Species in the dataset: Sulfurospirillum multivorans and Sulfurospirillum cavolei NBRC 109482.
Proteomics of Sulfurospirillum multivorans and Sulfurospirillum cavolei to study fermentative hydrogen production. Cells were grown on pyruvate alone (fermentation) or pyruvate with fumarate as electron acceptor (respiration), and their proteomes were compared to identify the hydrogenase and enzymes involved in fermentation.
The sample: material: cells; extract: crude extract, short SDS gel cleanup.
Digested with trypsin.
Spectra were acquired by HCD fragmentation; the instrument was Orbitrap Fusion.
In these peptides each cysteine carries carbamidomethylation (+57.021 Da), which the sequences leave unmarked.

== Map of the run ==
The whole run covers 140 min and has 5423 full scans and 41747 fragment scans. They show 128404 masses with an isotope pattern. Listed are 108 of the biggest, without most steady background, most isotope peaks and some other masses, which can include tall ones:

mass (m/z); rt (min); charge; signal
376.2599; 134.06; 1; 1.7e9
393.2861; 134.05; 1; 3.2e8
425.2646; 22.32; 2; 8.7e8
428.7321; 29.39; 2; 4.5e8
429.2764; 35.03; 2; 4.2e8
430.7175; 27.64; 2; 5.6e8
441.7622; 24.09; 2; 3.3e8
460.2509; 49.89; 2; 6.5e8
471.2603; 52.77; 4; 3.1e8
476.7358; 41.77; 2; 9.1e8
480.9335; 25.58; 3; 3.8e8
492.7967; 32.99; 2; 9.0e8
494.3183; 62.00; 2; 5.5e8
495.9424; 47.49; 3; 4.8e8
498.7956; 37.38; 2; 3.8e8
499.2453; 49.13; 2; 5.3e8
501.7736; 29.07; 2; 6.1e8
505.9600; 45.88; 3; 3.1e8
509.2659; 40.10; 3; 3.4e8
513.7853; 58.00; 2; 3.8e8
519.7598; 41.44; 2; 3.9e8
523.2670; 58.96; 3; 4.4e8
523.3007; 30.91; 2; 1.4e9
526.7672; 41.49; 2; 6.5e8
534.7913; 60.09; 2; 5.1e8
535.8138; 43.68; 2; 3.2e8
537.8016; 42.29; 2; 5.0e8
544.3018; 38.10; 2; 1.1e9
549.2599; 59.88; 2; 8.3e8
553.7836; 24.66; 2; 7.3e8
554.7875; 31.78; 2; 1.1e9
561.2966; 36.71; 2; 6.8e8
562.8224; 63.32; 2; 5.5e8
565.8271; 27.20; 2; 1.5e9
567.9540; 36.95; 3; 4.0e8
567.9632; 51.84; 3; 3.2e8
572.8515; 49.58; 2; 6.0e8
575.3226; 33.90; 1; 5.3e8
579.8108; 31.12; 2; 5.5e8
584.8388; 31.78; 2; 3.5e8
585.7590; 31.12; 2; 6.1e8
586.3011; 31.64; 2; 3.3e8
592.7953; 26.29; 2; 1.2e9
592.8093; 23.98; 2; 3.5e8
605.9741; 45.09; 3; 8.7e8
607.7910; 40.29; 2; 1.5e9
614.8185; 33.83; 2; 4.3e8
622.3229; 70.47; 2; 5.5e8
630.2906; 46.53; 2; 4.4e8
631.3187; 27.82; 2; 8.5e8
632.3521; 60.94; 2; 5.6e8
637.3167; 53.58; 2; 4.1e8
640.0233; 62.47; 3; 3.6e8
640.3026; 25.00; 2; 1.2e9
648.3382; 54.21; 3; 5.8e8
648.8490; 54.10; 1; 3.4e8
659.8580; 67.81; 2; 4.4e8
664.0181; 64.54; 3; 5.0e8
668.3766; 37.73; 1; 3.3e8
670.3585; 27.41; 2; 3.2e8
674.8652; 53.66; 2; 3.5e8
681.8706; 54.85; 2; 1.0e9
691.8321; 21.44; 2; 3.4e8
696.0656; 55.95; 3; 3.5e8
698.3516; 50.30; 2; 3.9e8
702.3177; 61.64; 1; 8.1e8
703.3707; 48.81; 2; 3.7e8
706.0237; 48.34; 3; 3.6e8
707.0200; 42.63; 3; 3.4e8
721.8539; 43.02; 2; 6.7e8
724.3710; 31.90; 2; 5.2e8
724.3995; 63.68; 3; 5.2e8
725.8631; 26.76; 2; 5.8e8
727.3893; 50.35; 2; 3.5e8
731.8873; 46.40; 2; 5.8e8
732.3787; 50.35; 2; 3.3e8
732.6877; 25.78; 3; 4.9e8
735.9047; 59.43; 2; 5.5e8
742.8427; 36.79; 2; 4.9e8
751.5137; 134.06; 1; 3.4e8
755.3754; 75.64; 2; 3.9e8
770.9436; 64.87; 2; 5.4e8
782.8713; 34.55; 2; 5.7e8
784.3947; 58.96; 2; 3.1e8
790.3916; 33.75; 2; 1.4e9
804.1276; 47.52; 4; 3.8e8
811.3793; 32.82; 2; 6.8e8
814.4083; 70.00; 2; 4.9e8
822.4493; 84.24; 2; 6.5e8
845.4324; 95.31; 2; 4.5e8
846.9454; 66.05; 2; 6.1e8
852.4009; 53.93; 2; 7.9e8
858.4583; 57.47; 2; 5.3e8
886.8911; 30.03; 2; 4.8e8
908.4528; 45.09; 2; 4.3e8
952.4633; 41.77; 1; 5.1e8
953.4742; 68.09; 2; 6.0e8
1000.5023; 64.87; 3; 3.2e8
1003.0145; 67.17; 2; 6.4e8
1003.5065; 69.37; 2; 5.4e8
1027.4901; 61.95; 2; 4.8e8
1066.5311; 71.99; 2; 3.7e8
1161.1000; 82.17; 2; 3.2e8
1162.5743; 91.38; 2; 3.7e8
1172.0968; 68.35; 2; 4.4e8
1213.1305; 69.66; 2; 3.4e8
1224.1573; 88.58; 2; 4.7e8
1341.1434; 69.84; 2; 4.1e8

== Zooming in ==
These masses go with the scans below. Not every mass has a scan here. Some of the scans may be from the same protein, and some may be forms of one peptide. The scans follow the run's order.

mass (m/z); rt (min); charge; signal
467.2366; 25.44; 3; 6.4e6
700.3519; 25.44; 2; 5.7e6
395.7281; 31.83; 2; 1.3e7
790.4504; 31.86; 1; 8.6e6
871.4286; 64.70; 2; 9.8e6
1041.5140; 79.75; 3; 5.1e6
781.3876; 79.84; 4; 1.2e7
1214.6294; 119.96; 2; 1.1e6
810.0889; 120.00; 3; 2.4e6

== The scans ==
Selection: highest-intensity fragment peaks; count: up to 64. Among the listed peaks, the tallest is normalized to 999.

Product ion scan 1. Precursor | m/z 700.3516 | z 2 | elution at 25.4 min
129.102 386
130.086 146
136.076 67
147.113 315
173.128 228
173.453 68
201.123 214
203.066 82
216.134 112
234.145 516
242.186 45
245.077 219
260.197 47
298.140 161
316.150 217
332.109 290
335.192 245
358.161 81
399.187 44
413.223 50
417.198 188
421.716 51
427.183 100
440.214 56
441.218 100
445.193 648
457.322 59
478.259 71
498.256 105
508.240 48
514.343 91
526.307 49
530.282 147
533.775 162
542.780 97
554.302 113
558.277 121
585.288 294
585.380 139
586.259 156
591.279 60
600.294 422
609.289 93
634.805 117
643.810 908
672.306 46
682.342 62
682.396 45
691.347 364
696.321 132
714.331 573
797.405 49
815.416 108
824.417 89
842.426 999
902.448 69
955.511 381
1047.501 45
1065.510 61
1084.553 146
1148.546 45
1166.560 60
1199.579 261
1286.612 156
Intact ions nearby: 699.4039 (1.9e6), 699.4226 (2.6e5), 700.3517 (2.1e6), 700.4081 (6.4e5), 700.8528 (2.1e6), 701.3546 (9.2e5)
Fragment ions: y1-H2O (129.102), y1-NH3 (130.086), imm Y (136.076), y1 (147.113), a2 (173.128), b2 (201.123), internal SD (203.066), y2-H2O (216.134), y2 (234.145), internal IK (242.186), internal DE (245.077), b3-H2O (298.140), b3 (316.150), internal SDE (332.109), y3 (335.192), internal DEI (358.161), a4 (417.198), y7++ (421.716), b4-H2O (427.183), b4 (445.193), y8++ (478.259), y4 (498.256), internal KESY (508.240), a5 (530.282), y9-H2O++ (533.775), y9++ (542.780), b5 (558.277), y5 (585.288), y10++ (600.294), y11-H2O++ (634.805), y11++ (643.810), prec-H2O++ (691.347), y6-H2O (696.321), y6 (714.331), b7-H2O (797.405), b7 (815.416), y7-H2O (824.417), y7 (842.426), b8 (902.448), y8 (955.511), b9-H2O (1047.501), b9 (1065.510), y9 (1084.553), b10-H2O (1148.546), b10 (1166.560), y10 (1199.579), y11 (1286.612)
Assignment: LSDEIKESYTSK - near certain
Source protein: 3-oxoacyl-[acyl-carrier-protein] reductase (SMUL_2528, A0AA86DYY8)

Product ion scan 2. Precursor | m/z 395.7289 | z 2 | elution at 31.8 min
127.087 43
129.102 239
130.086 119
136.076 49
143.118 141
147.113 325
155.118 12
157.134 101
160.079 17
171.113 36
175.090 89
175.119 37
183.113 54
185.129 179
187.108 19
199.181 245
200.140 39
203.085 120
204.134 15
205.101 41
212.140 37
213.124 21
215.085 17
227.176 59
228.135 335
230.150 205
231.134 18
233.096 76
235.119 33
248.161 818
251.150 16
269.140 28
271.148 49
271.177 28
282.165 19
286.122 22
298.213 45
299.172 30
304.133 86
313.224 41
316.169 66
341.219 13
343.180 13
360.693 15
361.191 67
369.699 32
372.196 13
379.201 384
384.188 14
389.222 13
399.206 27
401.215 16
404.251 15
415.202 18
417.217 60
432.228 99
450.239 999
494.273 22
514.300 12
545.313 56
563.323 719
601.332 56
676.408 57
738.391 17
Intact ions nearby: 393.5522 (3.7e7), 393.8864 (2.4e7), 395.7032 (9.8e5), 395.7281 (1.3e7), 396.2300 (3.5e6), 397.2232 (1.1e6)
Fragment ions: y1-H2O (129.102), y1-NH3 (130.086), internal GL-CO (143.118), y1 (147.113), internal IA-CO (157.134), internal GL (171.113), internal AM-CO (175.090), internal IA (185.129), internal LI-CO (199.181), a3 (200.140), internal AM (203.085), internal MT-CO (205.101), internal MT-H2O (215.085), internal LI (227.176), b3 (228.135), y2-H2O (230.150), y2-NH3 (231.134), internal MT (233.096), y2 (248.161), y5++ (282.165), internal AMT-H2O (286.122), internal LIA (298.213), internal AMT (304.133), a4 (313.224), internal IAM (316.169), b4 (341.219), y3-H2O (361.191), y3 (379.201), internal IAMT (417.217), y4-H2O (432.228), y4 (450.239), y5-H2O (545.313), y5 (563.323), y6 (676.408)
Assignment: GGLIAMTK - near certain
Source protein: 3-oxoacyl-[acyl-carrier-protein] reductase (SMUL_2528, A0AA86DYY8)

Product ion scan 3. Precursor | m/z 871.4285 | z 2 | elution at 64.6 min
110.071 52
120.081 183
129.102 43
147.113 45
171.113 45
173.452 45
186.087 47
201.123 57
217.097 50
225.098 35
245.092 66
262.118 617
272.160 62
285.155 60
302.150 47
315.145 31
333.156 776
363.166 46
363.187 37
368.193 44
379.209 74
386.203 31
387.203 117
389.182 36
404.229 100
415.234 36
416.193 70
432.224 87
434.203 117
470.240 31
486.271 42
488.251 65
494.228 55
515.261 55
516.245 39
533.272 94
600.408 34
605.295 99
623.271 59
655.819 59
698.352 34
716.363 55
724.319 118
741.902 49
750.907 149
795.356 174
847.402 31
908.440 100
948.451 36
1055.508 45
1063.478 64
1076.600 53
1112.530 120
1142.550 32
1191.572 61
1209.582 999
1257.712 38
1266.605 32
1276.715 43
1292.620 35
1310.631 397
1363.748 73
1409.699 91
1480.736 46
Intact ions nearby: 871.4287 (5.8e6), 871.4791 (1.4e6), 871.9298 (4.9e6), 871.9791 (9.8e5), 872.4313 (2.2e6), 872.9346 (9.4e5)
Fragment ions: imm F (120.081), y1-H2O (129.102), y1 (147.113), internal AV (171.113), internal NA (186.087), internal VT (201.123), b2-NH3 (245.092), b2 (262.118), internal AVT (272.160), internal NAV (285.155), internal PGF (302.150), b3-H2O (315.145), b3 (333.156), y3 (363.187), internal NAVT (386.203), a4 (404.229), internal PGFI (415.234), b4 (432.224), internal PGFIA (486.271), y4 (494.228), b5-H2O (515.261), b5-NH3 (516.245), b5 (533.272), y11++ (605.295), y5 (623.271), y12++ (655.819), y6 (724.319), y7 (795.356), y8 (908.440), y9 (1055.508), y10 (1112.530), y11-H2O (1191.572), y11 (1209.582), y12-H2O (1292.620), y12 (1310.631), y13 (1409.699)
Assignment: FNAVTPGFIATEMTDK - near certain
Source protein: 3-oxoacyl-[acyl-carrier-protein] reductase (SMUL_2528, A0AA86DYY8)

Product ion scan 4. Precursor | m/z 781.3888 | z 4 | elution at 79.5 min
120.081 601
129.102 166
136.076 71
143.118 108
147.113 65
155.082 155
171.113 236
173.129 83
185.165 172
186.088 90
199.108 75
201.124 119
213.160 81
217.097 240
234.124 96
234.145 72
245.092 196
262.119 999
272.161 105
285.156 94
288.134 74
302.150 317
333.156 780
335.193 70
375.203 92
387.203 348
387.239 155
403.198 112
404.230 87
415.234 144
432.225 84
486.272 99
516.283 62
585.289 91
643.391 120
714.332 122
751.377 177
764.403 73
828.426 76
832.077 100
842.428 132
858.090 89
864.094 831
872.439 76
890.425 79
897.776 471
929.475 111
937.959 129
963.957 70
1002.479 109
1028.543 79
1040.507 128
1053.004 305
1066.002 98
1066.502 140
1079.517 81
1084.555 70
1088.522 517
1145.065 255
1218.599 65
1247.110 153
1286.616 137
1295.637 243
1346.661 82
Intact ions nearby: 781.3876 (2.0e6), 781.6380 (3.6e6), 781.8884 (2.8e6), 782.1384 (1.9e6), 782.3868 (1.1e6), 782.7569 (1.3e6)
Compared with scan 3, the neutral mass is about 1380.68 Da heavier. The peaks in common include that scan's b2, b3, b4 and y1. Shifted by that mass, divided by the ion's charge: scan 3's y11++ to 1295.637 (y23++ here).
Fragment ions: imm F (120.081), y1-H2O (129.102), imm Y (136.076), internal AV-CO (143.118), y1 (147.113), internal PG (155.082), internal AV (171.113), internal VT-CO (173.129), internal NA (186.088), internal TP (199.108), internal VT (201.124), a2 (234.124), y2 (234.145), b2-NH3 (245.092), b2 (262.119), internal AVT (272.161), internal NAV (285.156), internal PGF (302.150), b3 (333.156), y3 (335.193), internal TPGF (403.198), a4 (404.230), internal PGFI (415.234), b4 (432.225), internal PGFIA (486.272), y5 (585.289), y6 (714.332), y13++ (764.403), y7 (842.428), y23+++ (864.094), y15++ (872.439), y24+++ (897.776), y16++ (937.959), y17++ (1002.479), y18++ (1053.004), y19-H2O++ (1079.517), y9 (1084.555), y19++ (1088.522), y20++ (1145.065), y21++ (1218.599), y22++ (1247.110), y11 (1286.616), y23++ (1295.637)
Assignment: FNAVTPGFIATEMTDKLSDEIKESYTSK - near certain
Source protein: 3-oxoacyl-[acyl-carrier-protein] reductase (SMUL_2528, A0AA86DYY8)

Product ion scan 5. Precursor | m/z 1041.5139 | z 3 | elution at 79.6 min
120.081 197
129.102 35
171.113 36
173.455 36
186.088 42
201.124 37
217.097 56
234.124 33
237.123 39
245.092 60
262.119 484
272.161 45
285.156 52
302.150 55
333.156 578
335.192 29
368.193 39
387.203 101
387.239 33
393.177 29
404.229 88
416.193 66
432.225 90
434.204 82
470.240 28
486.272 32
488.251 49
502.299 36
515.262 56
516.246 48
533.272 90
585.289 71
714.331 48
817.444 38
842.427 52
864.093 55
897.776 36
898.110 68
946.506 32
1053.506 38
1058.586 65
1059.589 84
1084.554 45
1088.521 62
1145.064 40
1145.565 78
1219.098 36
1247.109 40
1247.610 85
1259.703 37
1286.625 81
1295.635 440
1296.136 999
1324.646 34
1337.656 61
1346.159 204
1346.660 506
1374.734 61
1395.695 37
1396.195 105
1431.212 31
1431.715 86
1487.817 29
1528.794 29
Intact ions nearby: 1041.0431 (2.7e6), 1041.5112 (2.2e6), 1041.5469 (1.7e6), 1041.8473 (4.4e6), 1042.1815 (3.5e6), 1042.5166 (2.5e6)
The same neutral mass as scan 4, at another charge and at about the same time. Recurring here: scan 4's y5, y6, y7, y9, y19++, y20++, y22++ and y23++.
Fragment ions: imm F (120.081), y1-H2O (129.102), internal AV (171.113), internal NA (186.088), internal VT (201.124), a2 (234.124), b2-NH3 (245.092), b2 (262.119), internal AVT (272.161), internal NAV (285.156), internal PGF (302.150), b3 (333.156), y3 (335.192), a4 (404.229), b4 (432.225), internal PGFIA (486.272), b5-H2O (515.262), b5-NH3 (516.246), b5 (533.272), y5 (585.289), y6 (714.331), y7 (842.427), y9 (1084.554), y19++ (1088.521), y20++ (1145.064), y20++ 13C (1145.565), y22++ (1247.109), y22++ 13C (1247.610), y23++ (1295.635), y23++ 13C (1296.136), y24-NH3++ (1337.656), y24++ (1346.159), y24++ 13C (1346.660), y25++ (1395.695), y25++ 13C (1396.195), y26++ (1431.212), y26++ 13C (1431.715)
Assignment: FNAVTPGFIATEMTDKLSDEIKESYTSK - very likely
Source protein: 3-oxoacyl-[acyl-carrier-protein] reductase (SMUL_2528, A0AA86DYY8)

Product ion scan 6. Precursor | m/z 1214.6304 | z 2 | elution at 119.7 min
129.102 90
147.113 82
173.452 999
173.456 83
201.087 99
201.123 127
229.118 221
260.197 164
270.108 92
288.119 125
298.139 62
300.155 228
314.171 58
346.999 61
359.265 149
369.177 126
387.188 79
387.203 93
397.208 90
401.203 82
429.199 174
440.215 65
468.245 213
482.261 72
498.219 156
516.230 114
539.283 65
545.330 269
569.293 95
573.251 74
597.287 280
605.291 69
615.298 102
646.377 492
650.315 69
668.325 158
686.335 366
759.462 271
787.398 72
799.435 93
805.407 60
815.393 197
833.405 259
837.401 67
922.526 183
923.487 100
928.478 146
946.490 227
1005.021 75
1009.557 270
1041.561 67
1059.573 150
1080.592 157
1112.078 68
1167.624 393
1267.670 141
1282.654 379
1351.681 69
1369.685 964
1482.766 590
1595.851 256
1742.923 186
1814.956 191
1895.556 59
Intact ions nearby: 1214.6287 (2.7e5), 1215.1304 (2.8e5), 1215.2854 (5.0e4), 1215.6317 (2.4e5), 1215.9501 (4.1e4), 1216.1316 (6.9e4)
Fragment ions: y1-H2O (129.102), y1 (147.113), internal AE (201.087), a2 (201.123), b2 (229.118), y2 (260.197), internal AES-H2O (270.108), internal AES (288.119), b3 (300.155), internal IAE (314.171), y3 (359.265), internal AESV (387.188), a4 (401.203), b4 (429.199), b5-H2O (498.219), b5 (516.230), y5 (545.330), b6-H2O (597.287), b6 (615.298), y6 (646.377), b7-H2O (668.325), b7 (686.335), y7 (759.462), a8 (805.407), b8-H2O (815.393), b8 (833.405), y8 (922.526), b9-H2O (928.478), b9 (946.490), y9 (1009.557), b10-H2O (1041.561), b10 (1059.573), y10 (1080.592), y11 (1167.624), y12 (1282.654), y13-H2O (1351.681), y13 (1369.685), y14 (1482.766), y15 (1595.851), y16 (1742.923)
Assignment: DIAESVAFLLSDSASYITGEVLK - near certain
Source protein: 3-oxoacyl-[acyl-carrier-protein] reductase (SMUL_2528, A0AA86DYY8)

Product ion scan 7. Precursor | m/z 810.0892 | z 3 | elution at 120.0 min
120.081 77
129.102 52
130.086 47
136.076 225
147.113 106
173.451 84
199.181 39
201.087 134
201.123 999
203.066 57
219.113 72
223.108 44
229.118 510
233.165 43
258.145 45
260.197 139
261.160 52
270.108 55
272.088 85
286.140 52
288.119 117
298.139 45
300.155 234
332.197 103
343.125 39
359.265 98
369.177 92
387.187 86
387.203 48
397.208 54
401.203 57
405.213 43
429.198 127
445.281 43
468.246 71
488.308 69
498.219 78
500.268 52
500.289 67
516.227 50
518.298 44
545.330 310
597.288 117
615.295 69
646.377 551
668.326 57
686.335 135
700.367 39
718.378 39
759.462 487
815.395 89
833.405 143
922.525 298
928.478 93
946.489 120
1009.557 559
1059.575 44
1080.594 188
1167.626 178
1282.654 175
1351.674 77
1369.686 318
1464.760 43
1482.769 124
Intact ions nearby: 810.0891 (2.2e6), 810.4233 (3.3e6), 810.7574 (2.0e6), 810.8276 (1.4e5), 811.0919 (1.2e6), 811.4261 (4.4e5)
Same neutral mass as scan 6, at another charge and at about the same time. Shared peaks include scan 6's y7, y8, y9, y10, y11, y12, y13 and y14.
Fragment ions: imm F (120.081), y1-H2O (129.102), y1-NH3 (130.086), imm Y (136.076), y1 (147.113), internal AE (201.087), a2 (201.123), internal SD (203.066), internal AF (219.113), b2 (229.118), internal FL-CO (233.165), internal SVA (258.145), y2 (260.197), internal FL (261.160), internal AES-H2O (270.108), internal GEV (286.140), internal AES (288.119), b3 (300.155), internal AFL (332.197), y3 (359.265), internal AESV (387.187), a4 (401.203), internal SVAF (405.213), b4 (429.198), internal AFLL (445.281), y4 (488.308), b5-H2O (498.219), b5 (516.227), y5 (545.330), b6-H2O (597.288), b6 (615.295), y6 (646.377), b7-H2O (668.326), b7 (686.335), y7 (759.462), b8-H2O (815.395), b8 (833.405), y8 (922.525), b9-H2O (928.478), b9 (946.489), y9 (1009.557), b10 (1059.575), y10 (1080.594), y11 (1167.626), y12 (1282.654), y13-H2O (1351.674), y13 (1369.686), y14-H2O (1464.760), y14 (1482.769)
Assignment: DIAESVAFLLSDSASYITGEVLK - near certain
Source protein: 3-oxoacyl-[acyl-carrier-protein] reductase (SMUL_2528, A0AA86DYY8)

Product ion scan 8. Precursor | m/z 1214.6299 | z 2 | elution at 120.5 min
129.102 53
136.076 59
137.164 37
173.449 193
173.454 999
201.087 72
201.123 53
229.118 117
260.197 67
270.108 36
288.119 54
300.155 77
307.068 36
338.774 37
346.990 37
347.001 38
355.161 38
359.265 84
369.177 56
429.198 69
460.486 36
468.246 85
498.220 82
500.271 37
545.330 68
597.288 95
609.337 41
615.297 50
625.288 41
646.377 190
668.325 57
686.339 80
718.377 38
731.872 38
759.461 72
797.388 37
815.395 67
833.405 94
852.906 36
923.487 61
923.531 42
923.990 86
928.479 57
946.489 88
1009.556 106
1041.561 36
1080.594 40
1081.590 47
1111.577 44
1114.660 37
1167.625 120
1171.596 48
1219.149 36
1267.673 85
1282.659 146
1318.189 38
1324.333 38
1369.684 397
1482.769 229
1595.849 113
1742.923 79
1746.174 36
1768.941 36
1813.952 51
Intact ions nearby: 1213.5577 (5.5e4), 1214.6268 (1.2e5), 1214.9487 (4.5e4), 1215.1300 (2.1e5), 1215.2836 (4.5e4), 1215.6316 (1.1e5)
The same neutral mass as scan 7, at another charge. Shared peaks include that scan's y6, y7, y9, y10, y11, y12, y13 and y14.
Fragment ions: y1-H2O (129.102), imm Y (136.076), internal AE (201.087), a2 (201.123), b2 (229.118), y2 (260.197), internal AES-H2O (270.108), internal AES (288.119), b3 (300.155), y3 (359.265), b4 (429.198), b5-H2O (498.220), y5 (545.330), b6-H2O (597.288), b6 (615.297), y6 (646.377), b7-H2O (668.325), b7 (686.339), y7 (759.461), b8-H2O (815.395), b8 (833.405), b9-H2O (928.479), b9 (946.489), y9 (1009.556), b10-H2O (1041.561), y10 (1080.594), y10 13C (1081.590), y11 (1167.625), y12 (1282.659), y13 (1369.684), y14 (1482.769), y15 (1595.849), y16 (1742.923), y17 (1813.952)
Assignment: DIAESVAFLLSDSASYITGEVLK - near certain
Source protein: 3-oxoacyl-[acyl-carrier-protein] reductase (SMUL_2528, A0AA86DYY8)

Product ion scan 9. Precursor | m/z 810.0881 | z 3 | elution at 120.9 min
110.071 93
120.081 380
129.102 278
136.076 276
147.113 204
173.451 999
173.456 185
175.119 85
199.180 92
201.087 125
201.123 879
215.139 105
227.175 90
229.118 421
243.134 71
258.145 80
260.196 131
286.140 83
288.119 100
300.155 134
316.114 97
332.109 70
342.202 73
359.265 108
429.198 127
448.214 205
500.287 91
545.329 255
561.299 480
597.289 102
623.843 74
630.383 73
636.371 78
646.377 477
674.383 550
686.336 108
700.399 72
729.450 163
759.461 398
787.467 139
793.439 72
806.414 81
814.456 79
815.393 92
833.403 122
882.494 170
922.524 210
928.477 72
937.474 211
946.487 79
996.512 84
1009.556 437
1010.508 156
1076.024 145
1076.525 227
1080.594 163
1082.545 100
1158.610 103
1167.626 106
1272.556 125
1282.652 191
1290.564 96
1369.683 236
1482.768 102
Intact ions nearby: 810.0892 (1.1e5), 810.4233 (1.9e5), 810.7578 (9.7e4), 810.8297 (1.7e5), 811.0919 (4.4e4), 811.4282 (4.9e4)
The same neutral mass as scan 8, in a different charge state and at about the same time. Shared peaks include scan 8's y6, y7, y9, y10, y11, y12, y13 and y14.
Fragment ions: imm F (120.081), y1-H2O (129.102), imm Y (136.076), y1 (147.113), internal LL-CO (199.180), internal AE (201.087), a2 (201.123), internal IT (215.139), internal LL (227.175), b2 (229.118), internal SVA (258.145), y2 (260.196), internal GEV (286.140), internal AES (288.119), b3 (300.155), internal EVL (342.202), y3 (359.265), b4 (429.198), y5 (545.329), b6-H2O (597.289), y6 (646.377), b7 (686.336), y7 (759.461), b8-H2O (815.393), b8 (833.403), y8 (922.524), b9-H2O (928.477), b9 (946.487), y9 (1009.556), y10 (1080.594), y11 (1167.626), y12 (1282.652), y13 (1369.683), y14 (1482.768)
Assignment: DIAESVAFLLSDSASYITGEVLK - near certain
Source protein: 3-oxoacyl-[acyl-carrier-protein] reductase (SMUL_2528, A0AA86DYY8)

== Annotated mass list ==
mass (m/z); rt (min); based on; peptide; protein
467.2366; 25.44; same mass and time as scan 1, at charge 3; LSDEIKESYTSK; 3-oxoacyl-[acyl-carrier-protein] reductase (A0AA86DYY8)
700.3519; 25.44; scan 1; LSDEIKESYTSK; 3-oxoacyl-[acyl-carrier-protein] reductase (A0AA86DYY8)
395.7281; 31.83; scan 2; GGLIAMTK; 3-oxoacyl-[acyl-carrier-protein] reductase (A0AA86DYY8)
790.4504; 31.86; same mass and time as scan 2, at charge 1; GGLIAMTK; 3-oxoacyl-[acyl-carrier-protein] reductase (A0AA86DYY8)
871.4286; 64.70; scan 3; FNAVTPGFIATEMTDK; 3-oxoacyl-[acyl-carrier-protein] reductase (A0AA86DYY8)
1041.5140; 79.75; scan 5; FNAVTPGFIATEMTDKLSDEIKESYTSK; 3-oxoacyl-[acyl-carrier-protein] reductase (A0AA86DYY8)
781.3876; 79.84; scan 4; FNAVTPGFIATEMTDKLSDEIKESYTSK; 3-oxoacyl-[acyl-carrier-protein] reductase (A0AA86DYY8)
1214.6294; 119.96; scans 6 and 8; DIAESVAFLLSDSASYITGEVLK; 3-oxoacyl-[acyl-carrier-protein] reductase (A0AA86DYY8)
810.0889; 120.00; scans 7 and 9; DIAESVAFLLSDSASYITGEVLK; 3-oxoacyl-[acyl-carrier-protein] reductase (A0AA86DYY8)

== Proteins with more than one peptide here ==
- Scans 1, 2, 3, 4, 5, 6, 7, 8 and 9: 5 peptides of 3-oxoacyl-[acyl-carrier-protein] reductase (SMUL_2528, A0AA86DYY8). These scans cover residues 160-167, 180-207 and 218-240 of its 247 residues.